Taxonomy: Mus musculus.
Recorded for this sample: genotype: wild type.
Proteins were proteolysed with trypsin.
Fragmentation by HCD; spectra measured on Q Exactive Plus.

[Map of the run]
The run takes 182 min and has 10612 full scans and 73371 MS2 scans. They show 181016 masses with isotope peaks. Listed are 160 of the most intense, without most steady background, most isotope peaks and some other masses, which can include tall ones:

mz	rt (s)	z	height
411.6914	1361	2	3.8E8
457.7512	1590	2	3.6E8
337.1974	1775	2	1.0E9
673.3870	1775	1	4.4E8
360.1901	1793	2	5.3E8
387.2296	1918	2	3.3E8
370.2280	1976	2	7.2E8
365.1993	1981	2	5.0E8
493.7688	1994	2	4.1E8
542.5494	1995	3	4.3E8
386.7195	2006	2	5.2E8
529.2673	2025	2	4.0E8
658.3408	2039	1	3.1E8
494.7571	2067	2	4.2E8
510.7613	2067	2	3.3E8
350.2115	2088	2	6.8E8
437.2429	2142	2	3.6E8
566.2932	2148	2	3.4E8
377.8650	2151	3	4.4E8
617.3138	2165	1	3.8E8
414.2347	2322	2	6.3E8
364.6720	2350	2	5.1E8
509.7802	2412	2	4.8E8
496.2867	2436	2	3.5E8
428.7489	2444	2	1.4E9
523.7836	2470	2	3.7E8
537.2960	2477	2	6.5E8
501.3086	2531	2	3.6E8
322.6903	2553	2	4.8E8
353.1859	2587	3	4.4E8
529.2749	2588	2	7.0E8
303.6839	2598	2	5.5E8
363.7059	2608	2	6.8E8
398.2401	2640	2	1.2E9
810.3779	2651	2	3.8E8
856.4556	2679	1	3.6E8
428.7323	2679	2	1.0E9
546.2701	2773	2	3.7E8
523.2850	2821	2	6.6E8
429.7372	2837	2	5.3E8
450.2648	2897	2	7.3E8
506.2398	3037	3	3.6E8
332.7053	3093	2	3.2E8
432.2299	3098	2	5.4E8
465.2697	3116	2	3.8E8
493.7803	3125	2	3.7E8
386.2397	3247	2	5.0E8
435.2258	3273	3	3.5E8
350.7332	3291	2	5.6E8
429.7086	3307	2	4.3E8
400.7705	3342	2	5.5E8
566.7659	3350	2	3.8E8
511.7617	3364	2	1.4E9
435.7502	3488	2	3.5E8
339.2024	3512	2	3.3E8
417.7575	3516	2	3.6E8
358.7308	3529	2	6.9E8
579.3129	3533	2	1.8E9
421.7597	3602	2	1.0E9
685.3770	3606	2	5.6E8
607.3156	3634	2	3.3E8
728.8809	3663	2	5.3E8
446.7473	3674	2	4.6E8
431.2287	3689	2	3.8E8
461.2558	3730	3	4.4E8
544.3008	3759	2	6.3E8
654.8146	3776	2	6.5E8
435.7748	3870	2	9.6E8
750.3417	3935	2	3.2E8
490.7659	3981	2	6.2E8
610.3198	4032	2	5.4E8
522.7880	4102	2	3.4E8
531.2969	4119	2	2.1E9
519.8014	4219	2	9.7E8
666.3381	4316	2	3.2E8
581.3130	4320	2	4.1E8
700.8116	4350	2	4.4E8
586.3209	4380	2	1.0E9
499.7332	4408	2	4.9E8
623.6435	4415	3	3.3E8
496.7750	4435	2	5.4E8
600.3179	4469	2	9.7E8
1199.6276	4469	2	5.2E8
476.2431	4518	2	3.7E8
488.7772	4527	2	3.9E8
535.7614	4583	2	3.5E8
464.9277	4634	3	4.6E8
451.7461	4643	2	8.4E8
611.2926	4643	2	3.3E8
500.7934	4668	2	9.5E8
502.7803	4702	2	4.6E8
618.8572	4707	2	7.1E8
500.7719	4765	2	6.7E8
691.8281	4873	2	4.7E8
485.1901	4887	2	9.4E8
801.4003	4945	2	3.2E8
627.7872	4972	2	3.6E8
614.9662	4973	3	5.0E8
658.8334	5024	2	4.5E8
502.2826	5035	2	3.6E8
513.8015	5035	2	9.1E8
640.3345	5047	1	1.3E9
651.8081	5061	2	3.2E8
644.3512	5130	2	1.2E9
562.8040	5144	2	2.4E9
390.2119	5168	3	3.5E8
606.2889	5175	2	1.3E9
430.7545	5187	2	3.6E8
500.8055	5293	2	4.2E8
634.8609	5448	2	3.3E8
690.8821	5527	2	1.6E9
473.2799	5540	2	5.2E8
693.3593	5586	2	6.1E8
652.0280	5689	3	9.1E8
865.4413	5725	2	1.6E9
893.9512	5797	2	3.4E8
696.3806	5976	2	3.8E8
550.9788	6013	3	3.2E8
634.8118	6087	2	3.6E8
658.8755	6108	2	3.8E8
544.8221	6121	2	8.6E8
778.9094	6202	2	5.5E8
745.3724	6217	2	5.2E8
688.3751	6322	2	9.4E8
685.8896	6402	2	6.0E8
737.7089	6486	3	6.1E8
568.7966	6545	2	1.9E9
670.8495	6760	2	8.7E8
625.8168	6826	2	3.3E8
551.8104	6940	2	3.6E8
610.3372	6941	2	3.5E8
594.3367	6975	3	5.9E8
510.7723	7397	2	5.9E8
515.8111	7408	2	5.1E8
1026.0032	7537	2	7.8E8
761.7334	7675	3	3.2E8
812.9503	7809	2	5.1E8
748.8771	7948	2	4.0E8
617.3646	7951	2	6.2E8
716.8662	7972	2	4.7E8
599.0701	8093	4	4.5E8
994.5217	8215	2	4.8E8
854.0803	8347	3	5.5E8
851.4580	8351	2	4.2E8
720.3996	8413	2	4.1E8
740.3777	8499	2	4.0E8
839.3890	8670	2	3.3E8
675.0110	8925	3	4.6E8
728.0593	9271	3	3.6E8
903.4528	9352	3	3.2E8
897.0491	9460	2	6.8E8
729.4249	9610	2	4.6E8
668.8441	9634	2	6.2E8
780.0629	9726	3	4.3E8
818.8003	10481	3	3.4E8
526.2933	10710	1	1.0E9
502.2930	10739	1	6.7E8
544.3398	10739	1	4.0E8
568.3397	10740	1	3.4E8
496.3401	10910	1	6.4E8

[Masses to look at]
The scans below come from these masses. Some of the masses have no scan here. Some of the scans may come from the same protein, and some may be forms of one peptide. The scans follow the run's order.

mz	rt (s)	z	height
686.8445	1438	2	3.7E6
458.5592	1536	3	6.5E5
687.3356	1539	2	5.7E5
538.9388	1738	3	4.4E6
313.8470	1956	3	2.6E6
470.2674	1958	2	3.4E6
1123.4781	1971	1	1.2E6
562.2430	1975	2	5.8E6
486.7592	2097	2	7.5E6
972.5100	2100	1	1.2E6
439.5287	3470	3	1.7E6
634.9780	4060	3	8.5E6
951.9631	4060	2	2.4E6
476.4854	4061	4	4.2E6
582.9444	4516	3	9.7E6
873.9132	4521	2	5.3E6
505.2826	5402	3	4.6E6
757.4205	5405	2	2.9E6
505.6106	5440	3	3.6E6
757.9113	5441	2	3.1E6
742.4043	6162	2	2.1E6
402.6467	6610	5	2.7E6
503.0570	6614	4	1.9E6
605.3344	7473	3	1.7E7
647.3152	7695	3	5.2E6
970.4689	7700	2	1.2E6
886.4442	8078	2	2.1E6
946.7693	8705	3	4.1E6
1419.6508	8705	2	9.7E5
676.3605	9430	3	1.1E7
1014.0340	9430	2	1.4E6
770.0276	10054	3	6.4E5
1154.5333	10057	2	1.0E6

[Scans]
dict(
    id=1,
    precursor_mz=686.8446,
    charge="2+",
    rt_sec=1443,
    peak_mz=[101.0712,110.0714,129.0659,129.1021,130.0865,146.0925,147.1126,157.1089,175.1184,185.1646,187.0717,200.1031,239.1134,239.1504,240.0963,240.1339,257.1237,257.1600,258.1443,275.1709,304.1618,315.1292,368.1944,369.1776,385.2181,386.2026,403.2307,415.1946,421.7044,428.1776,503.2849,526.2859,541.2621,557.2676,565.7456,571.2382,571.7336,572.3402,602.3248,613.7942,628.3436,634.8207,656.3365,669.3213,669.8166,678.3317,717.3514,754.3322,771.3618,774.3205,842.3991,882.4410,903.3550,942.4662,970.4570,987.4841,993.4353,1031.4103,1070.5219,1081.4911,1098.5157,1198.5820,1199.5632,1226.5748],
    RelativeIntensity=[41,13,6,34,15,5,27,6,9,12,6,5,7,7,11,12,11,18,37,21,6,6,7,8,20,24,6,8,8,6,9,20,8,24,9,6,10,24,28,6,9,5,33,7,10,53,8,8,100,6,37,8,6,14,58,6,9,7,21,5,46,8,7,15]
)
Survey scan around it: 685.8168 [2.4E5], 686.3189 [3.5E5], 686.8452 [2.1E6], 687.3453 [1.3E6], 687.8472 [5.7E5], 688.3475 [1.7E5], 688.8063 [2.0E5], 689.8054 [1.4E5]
Labelled peaks: 147.1126 -> y1, 275.1709 -> y2, 403.2307 -> y3, 602.3248 -> y5, 717.3514 -> y6, 415.1946 -> b3, 557.2676 -> b5, 656.3365 -> b6, 771.3618 -> b7, 842.3991 -> b8, 421.7044 -> b8(2+), 970.4570 -> b9, 1098.5157 -> b10, 1226.5748 -> b11, 613.7942 -> b11(2+), 129.1021 -> y1-18, 130.0865 -> y1-17, 257.1600 -> y2-18, 258.1443 -> y2-17, 385.2181 -> y3-18, 386.2026 -> y3-17, 1199.5632 -> y11-17, 754.3322 -> b7-17, 1081.4911 -> b10-17, 628.3436 -> a6, 942.4662 -> a9, 1070.5219 -> a10, 1198.5820 -> a11, 678.3317 -> p-17(2+), 187.0717 -> DA internal, 200.1031 -> AQ internal, 257.1237 -> QQ internal, 315.1292 -> DAQ internal, 101.0712 -> Imm-Q
First choice: REEAAVDAQQQK [99%]
Protein: Plectin (Plec, Q9QXS1)

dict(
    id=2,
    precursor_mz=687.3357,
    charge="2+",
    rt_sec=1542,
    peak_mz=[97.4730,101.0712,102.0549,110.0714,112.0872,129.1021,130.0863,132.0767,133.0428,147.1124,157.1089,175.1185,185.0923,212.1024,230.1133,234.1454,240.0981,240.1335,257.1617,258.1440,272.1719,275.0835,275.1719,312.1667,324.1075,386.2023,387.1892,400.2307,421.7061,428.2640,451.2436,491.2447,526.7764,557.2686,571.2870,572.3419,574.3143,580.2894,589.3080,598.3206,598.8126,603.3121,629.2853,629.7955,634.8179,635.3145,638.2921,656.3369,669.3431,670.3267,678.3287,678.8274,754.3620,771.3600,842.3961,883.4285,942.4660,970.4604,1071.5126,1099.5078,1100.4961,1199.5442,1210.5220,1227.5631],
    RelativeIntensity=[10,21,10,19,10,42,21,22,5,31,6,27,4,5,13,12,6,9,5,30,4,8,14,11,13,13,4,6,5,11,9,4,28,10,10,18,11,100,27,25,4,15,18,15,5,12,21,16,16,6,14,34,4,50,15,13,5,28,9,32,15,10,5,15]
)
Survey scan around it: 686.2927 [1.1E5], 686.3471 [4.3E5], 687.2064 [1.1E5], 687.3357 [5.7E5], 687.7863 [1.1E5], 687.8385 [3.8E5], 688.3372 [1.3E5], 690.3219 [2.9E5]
Against scan 1, this peptide measures about 0.98 Da heavier. Recurring here: scan 1's b5, b6, b7, b8, b8(2+), b9, y1 and y2. Moved by the same mass: that scan's b10 to 1099.5078, b11 to 1227.5631, y5 to 603.3121.
Labelled peaks: 147.1124 -> y1, 275.1719 -> y2, 603.3121 -> y5, 557.2686 -> b5, 656.3369 -> b6, 771.3600 -> b7, 842.3961 -> b8, 421.7061 -> b8(2+), 970.4604 -> b9, 1099.5078 -> b10, 1227.5631 -> b11, 129.1021 -> y1-18, 130.0863 -> y1-17, 257.1617 -> y2-18, 258.1440 -> y2-17, 386.2023 -> y3-18, 387.1892 -> y3-17, 942.4660 -> y9-17, 1071.5126 -> y10-17, 1199.5442 -> y11-18, 1210.5220 -> b11-17, 678.3287 -> p-18(2+), 678.8274 -> p-17(2+), 101.0712 -> Imm-Q, 102.0549 -> Imm-E, 112.0872 -> Imm-R-17
First choice: REEAAVDAQQ[Deamidated]QK [99%]
Protein: Plectin (Plec, Q9QXS1)

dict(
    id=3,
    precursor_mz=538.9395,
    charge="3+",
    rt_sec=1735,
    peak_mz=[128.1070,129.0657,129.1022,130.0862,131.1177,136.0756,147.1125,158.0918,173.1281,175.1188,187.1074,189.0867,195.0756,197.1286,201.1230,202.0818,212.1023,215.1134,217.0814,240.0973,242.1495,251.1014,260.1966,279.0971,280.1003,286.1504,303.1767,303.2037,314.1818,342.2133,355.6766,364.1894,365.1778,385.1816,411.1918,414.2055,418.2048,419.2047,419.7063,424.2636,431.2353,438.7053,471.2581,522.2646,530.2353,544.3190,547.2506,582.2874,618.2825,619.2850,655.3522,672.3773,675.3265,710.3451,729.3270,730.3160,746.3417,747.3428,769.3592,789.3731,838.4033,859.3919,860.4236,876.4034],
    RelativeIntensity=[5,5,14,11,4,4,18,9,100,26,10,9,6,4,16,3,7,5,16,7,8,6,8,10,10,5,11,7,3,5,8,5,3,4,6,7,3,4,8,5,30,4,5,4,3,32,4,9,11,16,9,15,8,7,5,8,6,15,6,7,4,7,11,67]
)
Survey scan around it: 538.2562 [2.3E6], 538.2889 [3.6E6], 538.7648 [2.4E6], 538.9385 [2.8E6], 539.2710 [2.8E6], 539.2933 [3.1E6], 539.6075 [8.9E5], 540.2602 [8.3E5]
Labelled peaks: 175.1188 -> y1, 303.1767 -> y2, 418.2048 -> y3, 547.2506 -> y4, 860.4236 -> y7, 385.1816 -> b3, 158.0918 -> y1-17, 286.1504 -> y2-17, 729.3270 -> y6-18, 240.0973 -> b2-17
First choice: QQQEKLLAEEN[Deamidated]QR [60%]
Protein: Plectin (Plec, Q9QXS1), if the peptide is right

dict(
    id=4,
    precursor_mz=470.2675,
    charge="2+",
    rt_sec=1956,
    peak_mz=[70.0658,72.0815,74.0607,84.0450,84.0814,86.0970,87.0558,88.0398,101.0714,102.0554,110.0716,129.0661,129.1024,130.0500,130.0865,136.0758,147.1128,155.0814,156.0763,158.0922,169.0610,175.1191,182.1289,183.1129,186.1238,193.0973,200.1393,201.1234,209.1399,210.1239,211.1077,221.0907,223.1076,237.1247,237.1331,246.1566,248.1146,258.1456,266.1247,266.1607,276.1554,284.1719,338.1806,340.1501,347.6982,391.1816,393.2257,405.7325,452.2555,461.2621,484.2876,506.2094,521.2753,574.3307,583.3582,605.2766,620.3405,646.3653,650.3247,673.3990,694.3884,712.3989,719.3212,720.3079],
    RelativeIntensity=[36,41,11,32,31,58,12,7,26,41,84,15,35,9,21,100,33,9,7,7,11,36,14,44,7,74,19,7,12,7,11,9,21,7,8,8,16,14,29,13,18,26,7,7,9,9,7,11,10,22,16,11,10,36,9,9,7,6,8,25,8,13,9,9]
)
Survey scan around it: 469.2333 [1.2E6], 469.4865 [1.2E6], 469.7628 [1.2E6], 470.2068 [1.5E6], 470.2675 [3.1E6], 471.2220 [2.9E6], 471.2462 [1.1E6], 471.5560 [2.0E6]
Labelled peaks: 147.1128 -> y1, 284.1719 -> y2, 484.2876 -> y4, 583.3582 -> y5, 712.3989 -> y6, 129.1024 -> y1-18, 130.0865 -> y1-17, 266.1607 -> y2-18, 694.3884 -> y6-18, 347.6982 -> y6-18(2+), 210.1239 -> b2-18, 211.1077 -> b2-17, 340.1501 -> b3-17, 101.0714 -> a1, 200.1393 -> a2, 461.2621 -> p-18(2+), 338.1806 -> TVH internal, 72.0815 -> Imm-V, 74.0607 -> Imm-T, 84.0450 -> Imm-E-18, 84.0814 -> Imm-K-17, 102.0554 -> Imm-E, 110.0716 -> Imm-H
First choice: QVEVTVHK [99%]
Protein: Plectin (Plec, Q9QXS1)

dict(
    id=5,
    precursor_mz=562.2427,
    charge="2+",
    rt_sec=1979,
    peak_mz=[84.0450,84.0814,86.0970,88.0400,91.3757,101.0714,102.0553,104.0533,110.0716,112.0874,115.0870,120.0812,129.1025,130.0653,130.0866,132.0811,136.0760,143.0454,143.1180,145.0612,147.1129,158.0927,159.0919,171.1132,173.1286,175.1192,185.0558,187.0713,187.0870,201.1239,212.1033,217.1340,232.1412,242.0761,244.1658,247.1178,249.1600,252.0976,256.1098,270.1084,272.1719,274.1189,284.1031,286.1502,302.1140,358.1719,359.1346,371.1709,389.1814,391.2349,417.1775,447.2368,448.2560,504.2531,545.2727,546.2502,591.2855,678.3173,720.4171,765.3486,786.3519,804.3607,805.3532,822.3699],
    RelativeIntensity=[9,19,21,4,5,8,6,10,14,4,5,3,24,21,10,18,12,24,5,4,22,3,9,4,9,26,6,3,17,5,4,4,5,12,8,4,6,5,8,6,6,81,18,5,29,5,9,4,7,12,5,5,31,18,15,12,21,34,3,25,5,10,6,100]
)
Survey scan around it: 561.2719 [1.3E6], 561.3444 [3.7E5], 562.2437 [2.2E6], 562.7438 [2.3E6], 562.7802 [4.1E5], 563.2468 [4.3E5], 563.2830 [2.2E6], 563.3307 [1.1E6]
Labelled peaks: 175.1192 -> y1, 232.1412 -> y2, 504.2531 -> y5, 591.2855 -> y6, 678.3173 -> y7, 765.3486 -> y8, 822.3699 -> y9, 302.1140 -> b2, 359.1346 -> b3, 158.0927 -> y1-17, 804.3607 -> y9-18, 284.1031 -> b2-18, 88.0400 -> a1, 274.1189 -> a2, 145.0612 -> GS internal, 84.0450 -> Imm-Q-17, 101.0714 -> Imm-Q, 112.0874 -> Imm-R-17, 159.0919 -> Imm-W
First choice: DWGSSSGSQGR [99%]
Protein: Disks large homolog 4 (Dlg4, Q62108)

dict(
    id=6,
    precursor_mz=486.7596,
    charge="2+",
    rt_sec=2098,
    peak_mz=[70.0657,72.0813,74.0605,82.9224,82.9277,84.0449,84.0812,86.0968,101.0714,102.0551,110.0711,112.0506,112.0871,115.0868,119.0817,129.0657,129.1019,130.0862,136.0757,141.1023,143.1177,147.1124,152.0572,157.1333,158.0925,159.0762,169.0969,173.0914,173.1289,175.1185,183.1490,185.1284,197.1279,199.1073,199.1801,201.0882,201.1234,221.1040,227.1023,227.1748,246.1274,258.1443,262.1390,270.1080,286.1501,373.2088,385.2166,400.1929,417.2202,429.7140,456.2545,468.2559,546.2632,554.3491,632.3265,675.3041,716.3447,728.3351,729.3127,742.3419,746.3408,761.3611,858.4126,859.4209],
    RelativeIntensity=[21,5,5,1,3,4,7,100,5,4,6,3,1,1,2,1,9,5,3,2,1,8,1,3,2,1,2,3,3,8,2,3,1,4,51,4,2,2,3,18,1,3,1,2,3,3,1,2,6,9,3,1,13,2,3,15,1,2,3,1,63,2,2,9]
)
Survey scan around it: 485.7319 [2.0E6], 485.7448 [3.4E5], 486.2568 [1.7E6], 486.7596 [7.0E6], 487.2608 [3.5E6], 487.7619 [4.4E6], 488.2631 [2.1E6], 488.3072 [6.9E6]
Labelled peaks: 175.1185 -> y1, 417.2202 -> y3, 546.2632 -> y4, 675.3041 -> y5, 746.3408 -> y6, 859.4209 -> y7, 227.1748 -> b2, 158.0925 -> y1-17, 286.1501 -> y2-17, 400.1929 -> y3-17, 728.3351 -> y6-18, 729.3127 -> y6-17, 199.1801 -> a2, 157.1333 -> LA-28 internal, 173.0914 -> AE-28 internal, 185.1284 -> LA internal, 201.0882 -> AE internal, 84.0449 -> Imm-E-18, 86.0968 -> Imm-L/I, 101.0714 -> Imm-Q, 102.0551 -> Imm-E, 112.0871 -> Imm-R-17
First choice: LLAEENQR [99%]
Protein: Plectin (Plec, Q9QXS1)

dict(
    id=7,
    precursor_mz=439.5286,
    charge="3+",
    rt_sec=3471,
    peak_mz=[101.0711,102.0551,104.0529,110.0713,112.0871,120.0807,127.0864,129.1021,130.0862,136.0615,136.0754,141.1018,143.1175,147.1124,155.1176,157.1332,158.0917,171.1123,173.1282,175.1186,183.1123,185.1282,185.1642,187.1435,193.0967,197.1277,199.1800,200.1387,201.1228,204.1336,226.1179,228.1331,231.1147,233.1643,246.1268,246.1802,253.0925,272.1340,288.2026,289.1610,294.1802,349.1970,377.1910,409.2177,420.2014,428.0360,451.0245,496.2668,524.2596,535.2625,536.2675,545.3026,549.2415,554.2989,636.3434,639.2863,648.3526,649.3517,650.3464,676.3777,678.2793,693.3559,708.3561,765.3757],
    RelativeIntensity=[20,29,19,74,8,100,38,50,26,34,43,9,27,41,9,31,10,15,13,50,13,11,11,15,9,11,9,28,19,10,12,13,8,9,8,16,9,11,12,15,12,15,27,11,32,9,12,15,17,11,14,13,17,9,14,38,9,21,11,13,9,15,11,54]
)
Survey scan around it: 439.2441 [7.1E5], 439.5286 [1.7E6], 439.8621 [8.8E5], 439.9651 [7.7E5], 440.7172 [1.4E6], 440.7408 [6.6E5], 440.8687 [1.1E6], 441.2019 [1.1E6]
Labelled peaks: 175.1186 -> y1, 289.1610 -> y2, 420.2014 -> y3, 549.2415 -> y4, 678.2793 -> y5, 377.1910 -> b3, 524.2596 -> b4, 639.2863 -> b5, 158.0917 -> y1-17, 272.1340 -> y2-17, 349.1970 -> a3, 496.2668 -> a4, 102.0551 -> Imm-E, 104.0529 -> Imm-M, 112.0871 -> Imm-R-17, 120.0807 -> Imm-F, 136.0754 -> Imm-Y
First choice: RGYFDEEMNR [99%]
Protein: Plectin (Plec, Q9QXS1)

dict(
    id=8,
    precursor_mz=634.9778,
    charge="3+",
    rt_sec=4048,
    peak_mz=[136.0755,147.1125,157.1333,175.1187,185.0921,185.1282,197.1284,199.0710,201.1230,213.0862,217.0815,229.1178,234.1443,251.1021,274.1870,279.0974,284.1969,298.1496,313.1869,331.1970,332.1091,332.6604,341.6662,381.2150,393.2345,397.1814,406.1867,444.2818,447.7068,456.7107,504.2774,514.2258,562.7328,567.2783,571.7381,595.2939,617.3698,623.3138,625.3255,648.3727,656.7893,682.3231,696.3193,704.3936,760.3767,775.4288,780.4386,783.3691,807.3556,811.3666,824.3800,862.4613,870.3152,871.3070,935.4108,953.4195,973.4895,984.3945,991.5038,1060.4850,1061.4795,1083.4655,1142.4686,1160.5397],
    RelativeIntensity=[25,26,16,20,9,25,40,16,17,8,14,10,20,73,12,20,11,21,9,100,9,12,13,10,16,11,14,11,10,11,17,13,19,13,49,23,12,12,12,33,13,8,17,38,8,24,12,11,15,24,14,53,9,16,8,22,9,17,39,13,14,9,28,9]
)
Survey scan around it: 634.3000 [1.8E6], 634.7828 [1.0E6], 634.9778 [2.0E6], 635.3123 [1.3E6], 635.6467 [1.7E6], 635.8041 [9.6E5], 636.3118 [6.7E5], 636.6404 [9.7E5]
Labelled peaks: 147.1125 -> y1, 234.1443 -> y2, 331.1970 -> y3, 444.2818 -> y4, 648.3727 -> y6, 991.5038 -> y9, 824.3800 -> y15(2+), 393.2345 -> b3, 595.2939 -> b5, 298.1496 -> b5(2+), 682.3231 -> b6, 341.6662 -> b6(2+), 811.3666 -> b7, 406.1867 -> b7(2+), 456.7107 -> b8(2+), 514.2258 -> b9(2+), 1142.4686 -> b10, 571.7381 -> b10(2+), 656.7893 -> b12(2+), 313.1869 -> y3-18, 973.4895 -> y9-18, 332.6604 -> b6-18(2+), 397.1814 -> b7-18(2+), 447.7068 -> b8-18(2+), 562.7328 -> b10-18(2+), 783.3691 -> a7, 185.0921 -> PS internal, 199.0710 -> SE-18 internal, 201.1230 -> DI-28 internal, 217.0815 -> SE internal, 229.1178 -> DI internal, 332.1091 -> DSE internal
First choice: RVHSDSETDDIGFIPSK [99%]
Protein: Disks large homolog 4 (Dlg4, Q62108)

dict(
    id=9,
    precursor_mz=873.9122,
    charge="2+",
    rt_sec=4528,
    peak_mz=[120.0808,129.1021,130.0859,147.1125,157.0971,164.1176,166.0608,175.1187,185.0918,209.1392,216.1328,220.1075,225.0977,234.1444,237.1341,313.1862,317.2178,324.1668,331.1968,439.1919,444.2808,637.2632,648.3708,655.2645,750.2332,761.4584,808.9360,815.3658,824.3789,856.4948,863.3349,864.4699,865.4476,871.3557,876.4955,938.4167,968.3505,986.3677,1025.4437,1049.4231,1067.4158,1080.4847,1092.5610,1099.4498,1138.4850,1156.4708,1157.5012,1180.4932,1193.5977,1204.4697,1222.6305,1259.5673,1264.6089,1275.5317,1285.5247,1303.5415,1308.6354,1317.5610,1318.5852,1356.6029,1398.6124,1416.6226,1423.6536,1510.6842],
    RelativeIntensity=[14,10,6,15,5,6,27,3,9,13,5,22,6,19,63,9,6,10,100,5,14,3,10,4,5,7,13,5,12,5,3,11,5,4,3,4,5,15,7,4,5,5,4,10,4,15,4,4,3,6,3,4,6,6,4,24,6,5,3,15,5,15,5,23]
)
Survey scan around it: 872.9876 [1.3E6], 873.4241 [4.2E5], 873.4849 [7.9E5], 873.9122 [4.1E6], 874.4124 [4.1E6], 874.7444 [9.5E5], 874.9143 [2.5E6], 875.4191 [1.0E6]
Against scan 8, this peptide measures about 156.10 Da lighter. Recurring here: that scan's y1, y2, y3, y4, y6 and y15(2+). Shifted by that mass: scan 8's b3 to 237.1341 (b2 here), b5 to 439.1919 (b4 here), b7 to 655.2645 (b6 here), b10 to 986.3677 (b9 here).
Labelled peaks: 147.1125 -> y1, 234.1444 -> y2, 331.1968 -> y3, 444.2808 -> y4, 648.3708 -> y6, 761.4584 -> y7, 1092.5610 -> y10, 1308.6354 -> y12, 1423.6536 -> y13, 1510.6842 -> y14, 824.3789 -> y15(2+), 237.1341 -> b2, 324.1668 -> b3, 439.1919 -> b4, 655.2645 -> b6, 986.3677 -> b9, 1099.4498 -> b10, 1156.4708 -> b11, 1303.5415 -> b12, 1416.6226 -> b13, 129.1021 -> y1-18, 130.0859 -> y1-17, 216.1328 -> y2-18, 313.1862 -> y3-18, 815.3658 -> y15-18(2+), 637.2632 -> b6-18, 968.3505 -> b9-18, 1285.5247 -> b12-18, 1398.6124 -> b13-18, 209.1392 -> a2, 157.0971 -> PS-28 internal, 185.0918 -> PS internal, 225.0977 -> HS internal, 120.0808 -> Imm-F
First choice: VHSDSETDDIGFIPSK [99%]
Protein: Disks large homolog 4 (Dlg4, Q62108)

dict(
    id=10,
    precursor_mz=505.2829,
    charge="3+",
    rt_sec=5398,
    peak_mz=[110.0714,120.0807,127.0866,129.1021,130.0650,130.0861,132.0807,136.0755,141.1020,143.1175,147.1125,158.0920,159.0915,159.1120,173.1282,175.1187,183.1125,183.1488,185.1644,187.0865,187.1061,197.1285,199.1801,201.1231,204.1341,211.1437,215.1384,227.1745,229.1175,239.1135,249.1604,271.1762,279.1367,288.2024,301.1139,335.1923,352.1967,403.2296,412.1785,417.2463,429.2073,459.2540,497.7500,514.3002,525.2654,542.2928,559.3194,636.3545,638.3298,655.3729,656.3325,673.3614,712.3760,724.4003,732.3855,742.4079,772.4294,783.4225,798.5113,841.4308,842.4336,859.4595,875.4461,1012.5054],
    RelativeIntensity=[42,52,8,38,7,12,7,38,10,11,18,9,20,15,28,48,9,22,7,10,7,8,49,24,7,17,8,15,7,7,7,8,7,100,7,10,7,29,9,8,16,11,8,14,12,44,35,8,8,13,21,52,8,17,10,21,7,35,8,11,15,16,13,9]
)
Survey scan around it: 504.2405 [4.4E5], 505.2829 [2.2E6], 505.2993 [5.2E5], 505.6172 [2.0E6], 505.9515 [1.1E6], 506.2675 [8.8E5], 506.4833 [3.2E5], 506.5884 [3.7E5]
Labelled peaks: 175.1187 -> y1, 288.2024 -> y2, 403.2296 -> y3, 559.3194 -> y5, 673.3614 -> y6, 772.4294 -> y7, 859.4595 -> y8, 429.2073 -> b4, 542.2928 -> b5, 655.3729 -> b6, 742.4079 -> b7, 158.0920 -> y1-17, 271.1762 -> y2-17, 656.3325 -> y6-17, 842.4336 -> y8-17, 412.1785 -> b4-17, 525.2654 -> b5-17, 724.4003 -> b7-18, 514.3002 -> a5, 159.1120 -> SV-28 internal, 173.1282 -> LS-28 internal, 183.1125 -> LS-18 internal, 187.1061 -> SV internal, 199.1801 -> IL-28 internal, 201.1231 -> LS internal, 227.1745 -> IL internal, 229.1175 -> DL internal, 301.1139 -> GDQ internal
First choice: KGDQILSVNGVDLR [99%]
Protein: Disks large homolog 4 (Dlg4, Q62108)

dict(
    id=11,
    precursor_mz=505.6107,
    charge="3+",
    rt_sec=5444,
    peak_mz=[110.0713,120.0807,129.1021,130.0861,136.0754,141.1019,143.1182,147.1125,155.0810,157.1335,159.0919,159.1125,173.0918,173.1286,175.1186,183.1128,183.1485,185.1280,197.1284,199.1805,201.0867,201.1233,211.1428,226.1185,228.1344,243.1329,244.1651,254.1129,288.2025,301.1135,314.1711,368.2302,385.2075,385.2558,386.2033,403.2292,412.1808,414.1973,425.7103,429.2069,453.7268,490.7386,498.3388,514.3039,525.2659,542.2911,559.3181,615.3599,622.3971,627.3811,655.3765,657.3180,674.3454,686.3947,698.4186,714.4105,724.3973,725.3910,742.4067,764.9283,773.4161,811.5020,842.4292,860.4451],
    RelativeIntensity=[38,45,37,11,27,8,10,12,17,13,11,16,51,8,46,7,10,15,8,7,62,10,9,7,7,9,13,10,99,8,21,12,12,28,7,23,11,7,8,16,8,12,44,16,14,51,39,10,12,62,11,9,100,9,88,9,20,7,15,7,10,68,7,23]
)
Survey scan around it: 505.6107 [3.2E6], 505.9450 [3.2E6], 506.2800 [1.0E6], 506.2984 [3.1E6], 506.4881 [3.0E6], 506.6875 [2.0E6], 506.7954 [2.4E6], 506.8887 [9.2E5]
Relative to scan 10, this peptide measures about 0.98 Da heavier. Recurring here: that scan's b4, b5, b6, b7, y1, y2, y3 and y5. Moved by the same mass: that scan's y6 to 674.3454, y7 to 773.4161, y8 to 860.4451.
Labelled peaks: 175.1186 -> y1, 288.2025 -> y2, 403.2292 -> y3, 559.3181 -> y5, 674.3454 -> y6, 773.4161 -> y7, 860.4451 -> y8, 429.2069 -> b4, 542.2911 -> b5, 655.3765 -> b6, 742.4067 -> b7, 386.2033 -> y3-17, 657.3180 -> y6-17, 842.4292 -> y8-18, 412.1808 -> b4-17, 525.2659 -> b5-17, 724.3973 -> b7-18, 627.3811 -> a6, 714.4105 -> a7, 301.1135 -> GDQ internal, 385.2075 -> GVDL internal, 414.1973 -> GDQI internal
First choice: KGDQILSVN[Deamidated]GVDLR [99%]
Protein: Disks large homolog 4 (Dlg4, Q62108)

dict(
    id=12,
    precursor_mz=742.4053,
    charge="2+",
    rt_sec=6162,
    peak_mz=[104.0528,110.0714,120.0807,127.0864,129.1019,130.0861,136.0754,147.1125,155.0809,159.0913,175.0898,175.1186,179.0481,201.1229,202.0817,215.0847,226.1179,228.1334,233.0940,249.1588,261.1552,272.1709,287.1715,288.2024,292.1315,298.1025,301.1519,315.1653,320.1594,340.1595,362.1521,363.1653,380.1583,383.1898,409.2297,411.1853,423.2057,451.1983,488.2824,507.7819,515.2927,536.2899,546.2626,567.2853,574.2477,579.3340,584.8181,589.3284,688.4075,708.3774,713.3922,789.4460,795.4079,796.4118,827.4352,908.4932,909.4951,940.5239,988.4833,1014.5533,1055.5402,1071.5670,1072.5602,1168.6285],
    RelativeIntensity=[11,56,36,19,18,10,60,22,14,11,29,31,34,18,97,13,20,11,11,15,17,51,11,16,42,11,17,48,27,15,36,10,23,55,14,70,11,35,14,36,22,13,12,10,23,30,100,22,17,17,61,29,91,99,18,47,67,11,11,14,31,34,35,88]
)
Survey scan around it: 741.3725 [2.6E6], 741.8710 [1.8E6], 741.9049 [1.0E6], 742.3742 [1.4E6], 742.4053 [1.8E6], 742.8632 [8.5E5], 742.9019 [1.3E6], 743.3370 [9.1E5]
Labelled peaks: 175.1186 -> y1, 288.2024 -> y2, 589.3284 -> y5, 789.4460 -> y7, 1014.5533 -> y9, 507.7819 -> y9(2+), 1071.5670 -> y10, 536.2899 -> y10(2+), 1168.6285 -> y11, 584.8181 -> y11(2+), 175.0898 -> a2, 104.0528 -> Imm-M
First choice: AMIPGPQTVATEIR [99%]
Protein: Band 4.1-like protein 1 (Epb41l1, Q9Z2H5)

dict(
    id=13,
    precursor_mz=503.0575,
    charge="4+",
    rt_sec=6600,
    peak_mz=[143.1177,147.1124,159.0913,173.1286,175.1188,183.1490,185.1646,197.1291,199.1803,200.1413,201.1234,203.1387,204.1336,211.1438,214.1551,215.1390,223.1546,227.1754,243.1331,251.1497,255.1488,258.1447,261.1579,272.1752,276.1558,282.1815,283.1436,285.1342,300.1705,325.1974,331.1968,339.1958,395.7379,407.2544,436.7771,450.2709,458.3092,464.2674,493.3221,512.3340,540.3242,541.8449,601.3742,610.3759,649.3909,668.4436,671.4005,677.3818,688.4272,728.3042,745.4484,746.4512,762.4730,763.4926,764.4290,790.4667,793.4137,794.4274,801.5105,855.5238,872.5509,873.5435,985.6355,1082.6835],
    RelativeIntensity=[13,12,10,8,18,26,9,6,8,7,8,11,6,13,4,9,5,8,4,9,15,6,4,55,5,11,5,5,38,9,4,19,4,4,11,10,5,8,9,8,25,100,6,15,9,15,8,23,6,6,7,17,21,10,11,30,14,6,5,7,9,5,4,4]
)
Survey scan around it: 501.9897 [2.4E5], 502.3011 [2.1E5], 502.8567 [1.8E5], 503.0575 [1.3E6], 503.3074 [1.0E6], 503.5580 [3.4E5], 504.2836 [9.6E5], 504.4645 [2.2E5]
Labelled peaks: 175.1188 -> y1, 272.1752 -> y2, 688.4272 -> y5, 801.5105 -> y6, 872.5509 -> y7, 436.7771 -> y7(2+), 985.6355 -> y8, 493.3221 -> y8(2+), 1082.6835 -> y9, 541.8449 -> y9(2+), 610.3759 -> y10(2+), 407.2544 -> y10(3+), 540.3242 -> b5, 677.3818 -> b6, 339.1958 -> b6(2+), 790.4667 -> b7, 395.7379 -> b7(2+), 464.2674 -> b8(2+), 255.1488 -> y2-17, 671.4005 -> y5-17, 855.5238 -> y7-17, 512.3340 -> a5, 649.3909 -> a6, 762.4730 -> a7, 183.1490 -> PI-28 internal, 211.1438 -> PI internal, 223.1546 -> HL-28 internal, 251.1497 -> HL internal, 261.1579 -> IF internal, 282.1815 -> PIA internal
First choice: RLQAAHLHPIAIFIRPR [99%]
Protein: Disks large homolog 4 (Dlg4, Q62108)

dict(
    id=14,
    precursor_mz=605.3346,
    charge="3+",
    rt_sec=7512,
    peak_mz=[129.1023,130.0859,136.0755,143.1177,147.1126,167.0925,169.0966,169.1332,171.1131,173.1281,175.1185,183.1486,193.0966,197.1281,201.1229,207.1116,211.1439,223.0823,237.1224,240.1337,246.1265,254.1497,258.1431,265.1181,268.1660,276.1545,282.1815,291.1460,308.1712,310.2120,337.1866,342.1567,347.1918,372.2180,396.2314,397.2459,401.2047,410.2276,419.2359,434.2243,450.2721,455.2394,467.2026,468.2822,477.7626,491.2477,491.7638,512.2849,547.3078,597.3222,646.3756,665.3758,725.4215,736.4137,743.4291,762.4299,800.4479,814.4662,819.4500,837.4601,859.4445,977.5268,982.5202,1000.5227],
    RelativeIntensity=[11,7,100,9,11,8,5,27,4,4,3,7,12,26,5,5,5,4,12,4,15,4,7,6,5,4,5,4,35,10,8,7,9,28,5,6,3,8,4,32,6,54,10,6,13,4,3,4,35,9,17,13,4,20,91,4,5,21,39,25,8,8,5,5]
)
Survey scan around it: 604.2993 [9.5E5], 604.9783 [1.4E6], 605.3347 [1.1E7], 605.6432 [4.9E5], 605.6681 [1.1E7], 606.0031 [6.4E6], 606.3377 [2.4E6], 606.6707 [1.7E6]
Labelled peaks: 147.1126 -> y1, 276.1545 -> y2, 347.1918 -> y3, 434.2243 -> y4, 547.3078 -> y5, 646.3756 -> y6, 743.4291 -> y7, 372.2180 -> y7(2+), 814.4662 -> y8, 977.5268 -> y9, 171.1131 -> b1, 308.1712 -> b2, 455.2394 -> b3, 665.3758 -> b5, 736.4137 -> b6, 837.4601 -> b7, 419.2359 -> b7(2+), 1000.5227 -> b8, 129.1023 -> y1-18, 130.0859 -> y1-17, 258.1431 -> y2-18, 725.4215 -> y7-18, 819.4500 -> b7-18, 410.2276 -> b7-18(2+), 982.5202 -> b8-18, 491.7638 -> b8-18(2+), 143.1177 -> a1, 169.0966 -> AP internal, 169.1332 -> PV-28 internal, 173.1281 -> IS-28 internal, 183.1486 -> PL-28 internal, 197.1281 -> PV internal, 201.1229 -> IS internal, 211.1439 -> PL internal, 237.1224 -> TY-28 internal, 265.1181 -> TY internal, 268.1660 -> APV internal, 282.1815 -> PLA internal, 310.2120 -> PVI internal, 397.2459 -> PVIS internal, 401.2047 -> ISAE internal, 468.2822 -> PVISA internal, 597.3222 -> PVISAE internal, 136.0755 -> Imm-Y
First choice: [Carbamidomethyl]-IHFPLATYAPVISAEK [70%]; or IH[Carbamidomethyl]FPLATYAPVISAEK [20%]
Too few site-determining ions to place the modification firmly.
Protein: Tubulin alpha-4A chain (Tuba4a, P68368) (or a close relative)

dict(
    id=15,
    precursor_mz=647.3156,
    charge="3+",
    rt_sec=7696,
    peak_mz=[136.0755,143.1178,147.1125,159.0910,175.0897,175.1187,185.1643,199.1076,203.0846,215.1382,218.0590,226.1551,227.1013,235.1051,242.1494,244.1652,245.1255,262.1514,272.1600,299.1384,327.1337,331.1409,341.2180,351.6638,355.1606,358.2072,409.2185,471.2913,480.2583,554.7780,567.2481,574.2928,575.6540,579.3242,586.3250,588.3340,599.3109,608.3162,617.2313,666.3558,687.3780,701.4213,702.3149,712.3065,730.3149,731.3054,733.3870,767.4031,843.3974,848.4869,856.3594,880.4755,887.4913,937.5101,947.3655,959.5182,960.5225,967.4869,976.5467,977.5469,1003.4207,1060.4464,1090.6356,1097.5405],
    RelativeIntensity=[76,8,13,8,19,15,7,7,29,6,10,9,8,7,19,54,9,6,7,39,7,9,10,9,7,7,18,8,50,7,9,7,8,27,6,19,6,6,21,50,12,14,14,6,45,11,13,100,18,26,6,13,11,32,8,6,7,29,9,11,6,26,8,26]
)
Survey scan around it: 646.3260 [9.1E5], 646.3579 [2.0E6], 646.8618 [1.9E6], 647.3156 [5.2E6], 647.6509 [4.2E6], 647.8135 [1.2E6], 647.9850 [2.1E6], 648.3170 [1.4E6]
Labelled peaks: 175.1187 -> y1, 262.1514 -> y2, 409.2185 -> y3, 480.2583 -> y4, 579.3242 -> y5, 666.3558 -> y6, 767.4031 -> y7, 937.5101 -> y9, 1097.5405 -> y10, 617.2313 -> b5, 730.3149 -> b6, 843.3974 -> b7, 1003.4207 -> b8, 1060.4464 -> b9, 245.1255 -> y2-17, 712.3065 -> b6-18, 702.3149 -> a6, 215.1382 -> IT internal, 218.0590 -> C[Carbamidomethyl]G internal, 235.1051 -> FS internal, 272.1600 -> GIT internal, 331.1409 -> IC[Carbamidomethyl]G internal, 341.2180 -> NII internal, 136.0755 -> Imm-Y
First choice: YSHDNIIC[Carbamidomethyl]GITSVAFSR [99%]
Protein: Guanine nucleotide-binding protein G(I)/G(S)/G(T) subunit beta-2 (Gnb2, P62880)

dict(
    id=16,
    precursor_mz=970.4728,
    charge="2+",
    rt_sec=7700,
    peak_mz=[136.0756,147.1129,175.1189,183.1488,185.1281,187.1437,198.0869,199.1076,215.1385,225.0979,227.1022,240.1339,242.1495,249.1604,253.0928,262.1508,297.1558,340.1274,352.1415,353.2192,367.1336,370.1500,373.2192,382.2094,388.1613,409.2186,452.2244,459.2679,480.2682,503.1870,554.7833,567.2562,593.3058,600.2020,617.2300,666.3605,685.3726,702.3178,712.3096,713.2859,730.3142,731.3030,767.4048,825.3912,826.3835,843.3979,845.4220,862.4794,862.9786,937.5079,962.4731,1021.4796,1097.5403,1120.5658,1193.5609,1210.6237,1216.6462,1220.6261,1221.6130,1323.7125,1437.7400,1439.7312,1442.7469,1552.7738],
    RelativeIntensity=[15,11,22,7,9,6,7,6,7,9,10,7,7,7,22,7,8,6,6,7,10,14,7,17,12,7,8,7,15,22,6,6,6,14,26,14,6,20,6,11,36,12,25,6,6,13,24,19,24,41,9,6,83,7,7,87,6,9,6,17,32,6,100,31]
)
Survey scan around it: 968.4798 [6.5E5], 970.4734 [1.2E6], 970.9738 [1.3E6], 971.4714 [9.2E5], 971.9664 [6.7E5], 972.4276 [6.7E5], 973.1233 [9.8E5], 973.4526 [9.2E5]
The same neutral mass as scan 15, in a different charge state and at about the same time. Recurring here: that scan's b7, y1, y2, y3, y6, y7, y9 and y10.
Labelled peaks: 175.1189 -> y1, 262.1508 -> y2, 409.2186 -> y3, 666.3605 -> y6, 767.4048 -> y7, 937.5079 -> y9, 1097.5403 -> y10, 1210.6237 -> y11, 1323.7125 -> y12, 1437.7400 -> y13, 1552.7738 -> y14, 845.4220 -> y15(2+), 388.1613 -> b3, 503.1870 -> b4, 617.2300 -> b5, 730.3142 -> b6, 843.3979 -> b7, 862.4794 -> y8-18, 370.1500 -> b3-18, 600.2020 -> b5-17, 712.3096 -> b6-18, 713.2859 -> b6-17, 825.3912 -> b7-18, 702.3178 -> a6, 187.1437 -> IT-28 internal, 215.1385 -> IT internal, 225.0979 -> SH internal, 253.0928 -> HD internal, 340.1274 -> SHD internal, 367.1336 -> HDN internal, 136.0756 -> Imm-Y
First choice: YSHDNIIC[Carbamidomethyl]GITSVAFSR [99%]
Protein: Guanine nucleotide-binding protein G(I)/G(S)/G(T) subunit beta-2 (Gnb2, P62880)

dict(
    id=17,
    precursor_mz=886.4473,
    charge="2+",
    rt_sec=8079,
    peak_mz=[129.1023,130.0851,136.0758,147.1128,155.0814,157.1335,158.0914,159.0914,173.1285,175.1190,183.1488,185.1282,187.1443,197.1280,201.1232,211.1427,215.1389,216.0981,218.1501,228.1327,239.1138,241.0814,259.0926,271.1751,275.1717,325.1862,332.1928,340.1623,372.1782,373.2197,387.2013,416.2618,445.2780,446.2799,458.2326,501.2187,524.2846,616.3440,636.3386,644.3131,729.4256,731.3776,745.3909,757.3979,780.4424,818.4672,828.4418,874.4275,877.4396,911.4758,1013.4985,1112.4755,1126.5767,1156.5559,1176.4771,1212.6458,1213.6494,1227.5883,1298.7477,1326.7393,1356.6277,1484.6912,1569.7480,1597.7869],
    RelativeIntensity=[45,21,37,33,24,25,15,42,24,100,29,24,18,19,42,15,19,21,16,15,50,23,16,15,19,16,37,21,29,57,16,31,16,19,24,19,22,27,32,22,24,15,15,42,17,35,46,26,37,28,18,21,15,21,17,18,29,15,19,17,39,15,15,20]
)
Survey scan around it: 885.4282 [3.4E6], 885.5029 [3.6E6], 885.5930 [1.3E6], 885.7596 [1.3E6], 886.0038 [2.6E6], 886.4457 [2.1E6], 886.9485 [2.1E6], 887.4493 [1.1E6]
Labelled peaks: no ion series assigned
First choice: unassigned

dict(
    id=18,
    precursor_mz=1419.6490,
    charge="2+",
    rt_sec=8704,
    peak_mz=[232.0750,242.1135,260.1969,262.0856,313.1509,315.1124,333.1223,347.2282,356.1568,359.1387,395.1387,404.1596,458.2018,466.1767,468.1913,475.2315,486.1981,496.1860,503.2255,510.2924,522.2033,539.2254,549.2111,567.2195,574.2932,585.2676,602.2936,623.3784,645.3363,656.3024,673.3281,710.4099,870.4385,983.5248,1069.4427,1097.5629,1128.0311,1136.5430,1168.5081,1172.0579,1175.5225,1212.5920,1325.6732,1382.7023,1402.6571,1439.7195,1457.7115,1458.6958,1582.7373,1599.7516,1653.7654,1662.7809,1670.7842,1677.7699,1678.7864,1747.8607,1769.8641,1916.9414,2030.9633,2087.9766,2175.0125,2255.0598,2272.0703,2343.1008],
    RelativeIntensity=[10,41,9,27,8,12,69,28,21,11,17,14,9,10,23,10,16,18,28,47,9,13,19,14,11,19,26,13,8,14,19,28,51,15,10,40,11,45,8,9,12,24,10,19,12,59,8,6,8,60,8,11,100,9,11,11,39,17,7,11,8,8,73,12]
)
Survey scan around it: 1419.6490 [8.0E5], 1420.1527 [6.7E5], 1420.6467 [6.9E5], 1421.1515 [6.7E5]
Labelled peaks: 260.1969 -> y2, 347.2282 -> y3, 510.2924 -> y4, 623.3784 -> y5, 710.4099 -> y6, 870.4385 -> y7, 983.5248 -> y8, 1097.5629 -> y9, 1212.5920 -> y10, 1325.6732 -> y11, 1382.7023 -> y12, 1439.7195 -> y13, 1599.7516 -> y14, 1670.7842 -> y15, 1769.8641 -> y16, 1916.9414 -> y17, 2030.9633 -> y18, 2087.9766 -> y19, 2175.0125 -> y20, 2272.0703 -> y21, 1136.5430 -> y21(2+), 2343.1008 -> y22, 1172.0579 -> y22(2+), 262.0856 -> b2, 333.1223 -> b3, 496.1860 -> b4, 567.2195 -> b5, 1069.4427 -> b10, 1168.5081 -> b11, 1582.7373 -> y14-17, 1653.7654 -> y15-17, 2255.0598 -> y21-17, 1128.0311 -> y21-17(2+), 315.1124 -> b3-18, 549.2111 -> b5-18, 468.1913 -> a4, 539.2254 -> a5, 232.0750 -> C[Carbamidomethyl]A internal, 242.1135 -> PSG internal, 313.1509 -> APSG internal, 356.1568 -> PSGN internal, 395.1387 -> C[Carbamidomethyl]AY internal, 466.1767 -> C[Carbamidomethyl]AYA internal, 503.2255 -> PSGNF internal, 602.2936 -> PSGNFV internal
First choice: TC[Carbamidomethyl]AYAPSGNFVAC[Carbamidomethyl]GGLDNIC[Carbamidomethyl]SIYSLK [99%]
Protein: Guanine nucleotide-binding protein G(I)/G(S)/G(T) subunit beta-2 (Gnb2, P62880)

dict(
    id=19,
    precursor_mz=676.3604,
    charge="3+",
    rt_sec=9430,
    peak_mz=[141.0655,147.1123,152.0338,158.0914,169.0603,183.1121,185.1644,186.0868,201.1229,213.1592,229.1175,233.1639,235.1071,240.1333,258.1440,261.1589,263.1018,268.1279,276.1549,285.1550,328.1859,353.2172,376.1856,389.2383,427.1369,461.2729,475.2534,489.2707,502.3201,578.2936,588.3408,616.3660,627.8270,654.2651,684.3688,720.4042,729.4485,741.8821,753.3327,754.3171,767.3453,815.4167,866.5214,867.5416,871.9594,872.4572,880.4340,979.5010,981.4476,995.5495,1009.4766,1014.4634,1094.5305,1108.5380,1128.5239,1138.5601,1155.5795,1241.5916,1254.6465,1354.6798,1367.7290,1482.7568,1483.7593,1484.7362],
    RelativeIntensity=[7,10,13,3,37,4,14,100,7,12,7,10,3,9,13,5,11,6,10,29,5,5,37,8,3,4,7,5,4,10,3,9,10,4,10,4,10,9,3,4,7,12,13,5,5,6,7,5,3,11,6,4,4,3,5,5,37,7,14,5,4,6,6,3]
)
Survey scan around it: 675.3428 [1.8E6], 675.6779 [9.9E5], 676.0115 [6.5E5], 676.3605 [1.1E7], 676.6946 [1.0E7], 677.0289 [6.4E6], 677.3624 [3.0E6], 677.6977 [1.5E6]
Labelled peaks: 147.1123 -> y1, 276.1549 -> y2, 389.2383 -> y3, 502.3201 -> y4, 616.3660 -> y5, 729.4485 -> y6, 995.5495 -> y8, 1155.5795 -> y9, 578.2936 -> y9(2+), 1254.6465 -> y10, 627.8270 -> y10(2+), 1367.7290 -> y11, 684.3688 -> y11(2+), 1482.7568 -> y12, 741.8821 -> y12(2+), 815.4167 -> y13(2+), 871.9594 -> y14(2+), 186.0868 -> b2, 285.1550 -> b3, 258.1440 -> y2-18, 489.2707 -> y8-18(2+), 1138.5601 -> y9-17, 169.0603 -> b2-17, 268.1279 -> b3-17, 158.0914 -> a2, 185.1644 -> VL-28 internal, 201.1229 -> DL-28 internal, 213.1592 -> VL internal, 229.1175 -> DL internal, 233.1639 -> LF-28 internal, 235.1071 -> FD-28 internal, 261.1589 -> LF internal, 263.1018 -> FD internal, 328.1859 -> DLV internal, 376.1856 -> LFD internal, 427.1369 -> C[Carbamidomethyl]EH internal, 475.2534 -> VLFD internal, 872.4572 -> y14(2+) 13C, 1483.7593 -> y12 13C
First choice: GQVLFDLVC[Carbamidomethyl]EHLNLLEK [99%]
Protein: Band 4.1-like protein 1 (Epb41l1, Q9Z2H5)

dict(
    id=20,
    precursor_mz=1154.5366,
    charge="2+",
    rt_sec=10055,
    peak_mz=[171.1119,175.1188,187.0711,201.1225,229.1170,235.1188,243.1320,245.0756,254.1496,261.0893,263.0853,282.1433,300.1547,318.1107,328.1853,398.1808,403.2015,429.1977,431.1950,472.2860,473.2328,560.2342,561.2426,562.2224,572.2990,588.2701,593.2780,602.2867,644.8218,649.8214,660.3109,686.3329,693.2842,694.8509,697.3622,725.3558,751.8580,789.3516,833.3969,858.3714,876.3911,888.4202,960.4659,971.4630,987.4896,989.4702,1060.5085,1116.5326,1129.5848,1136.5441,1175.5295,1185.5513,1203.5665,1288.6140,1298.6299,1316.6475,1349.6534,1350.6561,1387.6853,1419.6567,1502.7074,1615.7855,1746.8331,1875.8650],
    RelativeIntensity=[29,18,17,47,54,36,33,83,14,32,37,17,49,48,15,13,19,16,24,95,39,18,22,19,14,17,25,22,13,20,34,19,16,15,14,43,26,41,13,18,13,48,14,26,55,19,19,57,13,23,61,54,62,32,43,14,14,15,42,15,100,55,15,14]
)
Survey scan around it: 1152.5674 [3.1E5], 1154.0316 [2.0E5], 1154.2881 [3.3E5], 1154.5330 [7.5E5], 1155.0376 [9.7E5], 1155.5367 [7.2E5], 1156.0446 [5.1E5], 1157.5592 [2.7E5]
Labelled peaks: 263.0853 -> y2, 229.1170 -> b2, 328.1853 -> b3, 725.3558 -> b6, 888.4202 -> b7, 987.4896 -> b8, 1116.5326 -> b9, 1203.5665 -> b10, 602.2867 -> b10(2+), 1316.6475 -> b11, 1387.6853 -> b12, 1502.7074 -> b13, 751.8580 -> b13(2+), 1615.7855 -> b14, 1746.8331 -> b15, 1875.8650 -> b16, 245.0756 -> y2-18, 1185.5513 -> b10-18, 593.2780 -> b10-18(2+), 1298.6299 -> b11-18, 649.8214 -> b11-18(2+), 201.1225 -> a2, 697.3622 -> a6, 171.1119 -> GL internal, 187.0711 -> AD internal, 235.1188 -> PH internal, 243.1320 -> LE internal, 261.0893 -> ME internal, 300.1547 -> IAD internal, 318.1107 -> MEG internal, 398.1808 -> PHY internal, 429.1977 -> EGLE internal, 431.1950 -> ADLM internal, 561.2426 -> PHYY internal, 660.3109 -> PHYYV internal, 789.3516 -> PHYYVE internal
First choice: DLVPHYYVESIADLMEGLED [99%]
Protein: Chronophin (Pdxp, P60487)

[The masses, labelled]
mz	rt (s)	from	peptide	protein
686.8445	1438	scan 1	REEAAVDAQQQK	Plec
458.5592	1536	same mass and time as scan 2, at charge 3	REEAAVDAQQ[Deamidated]QK	Plec
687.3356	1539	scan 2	REEAAVDAQQ[Deamidated]QK	Plec
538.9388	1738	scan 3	QQQEKLLAEEN[Deamidated]QR (uncertain)	Plec, if the peptide is right
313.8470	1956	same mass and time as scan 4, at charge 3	QVEVTVHK	Plec
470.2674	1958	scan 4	QVEVTVHK	Plec
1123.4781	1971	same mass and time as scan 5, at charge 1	DWGSSSGSQGR	Dlg4
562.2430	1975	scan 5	DWGSSSGSQGR	Dlg4
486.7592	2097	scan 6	LLAEENQR	Plec
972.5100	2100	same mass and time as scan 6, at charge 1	LLAEENQR	Plec
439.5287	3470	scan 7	RGYFDEEMNR	Plec
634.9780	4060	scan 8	RVHSDSETDDIGFIPSK	Dlg4
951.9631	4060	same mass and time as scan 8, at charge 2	RVHSDSETDDIGFIPSK	Dlg4
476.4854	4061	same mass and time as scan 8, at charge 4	RVHSDSETDDIGFIPSK	Dlg4
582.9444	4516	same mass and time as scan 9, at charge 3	VHSDSETDDIGFIPSK	Dlg4
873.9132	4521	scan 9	VHSDSETDDIGFIPSK	Dlg4
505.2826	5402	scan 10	KGDQILSVNGVDLR	Dlg4
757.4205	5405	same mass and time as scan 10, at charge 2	KGDQILSVNGVDLR	Dlg4
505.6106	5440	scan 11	KGDQILSVN[Deamidated]GVDLR	Dlg4
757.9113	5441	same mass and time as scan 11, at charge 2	KGDQILSVN[Deamidated]GVDLR	Dlg4
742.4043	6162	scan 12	AMIPGPQTVATEIR	Epb41l1
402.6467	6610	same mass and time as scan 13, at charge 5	RLQAAHLHPIAIFIRPR	Dlg4
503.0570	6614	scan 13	RLQAAHLHPIAIFIRPR	Dlg4
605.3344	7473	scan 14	[Carbamidomethyl]-IHFPLATYAPVISAEK (site uncertain)	Tuba4a (or a close relative)
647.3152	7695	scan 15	YSHDNIIC[Carbamidomethyl]GITSVAFSR	Gnb2
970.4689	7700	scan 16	YSHDNIIC[Carbamidomethyl]GITSVAFSR	Gnb2
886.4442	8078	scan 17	unlabelled	-
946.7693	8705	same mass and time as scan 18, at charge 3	TC[Carbamidomethyl]AYAPSGNFVAC[Carbamidomethyl]GGLDNIC[Carbamidomethyl]SIYSLK	Gnb2
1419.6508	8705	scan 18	TC[Carbamidomethyl]AYAPSGNFVAC[Carbamidomethyl]GGLDNIC[Carbamidomethyl]SIYSLK	Gnb2
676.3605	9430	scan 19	GQVLFDLVC[Carbamidomethyl]EHLNLLEK	Epb41l1
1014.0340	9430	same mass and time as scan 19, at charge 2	GQVLFDLVC[Carbamidomethyl]EHLNLLEK	Epb41l1
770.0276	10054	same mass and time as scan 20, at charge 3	DLVPHYYVESIADLMEGLED	Pdxp
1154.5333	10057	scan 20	DLVPHYYVESIADLMEGLED	Pdxp

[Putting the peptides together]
- Scans 1, 2, 4, 6 and 7: 4 peptides of Plectin (Plec, Q9QXS1). These scans cover residues 962-969, 1549-1560, 2731-2738 and 2976-2985 of its 4691 residues. Scan 3 may belong here too.
- Scans 5, 8, 9, 10, 11 and 13: 5 peptides of Disks large homolog 4 (Dlg4, Q62108). These scans cover residues 355-368, 475-491, 506-516 and 637-653 of its 724 residues.
- Scans 12 and 19: 2 peptides of Band 4.1-like protein 1 (Epb41l1, Q9Z2H5). These scans cover residues 119-135 and 766-779 of its 879 residues.
- Scans 15, 16 and 18: 2 peptides of Guanine nucleotide-binding protein G(I)/G(S)/G(T) subunit beta-2 (Gnb2, P62880). These scans cover residues 102-127 and 264-280 of its 340 residues.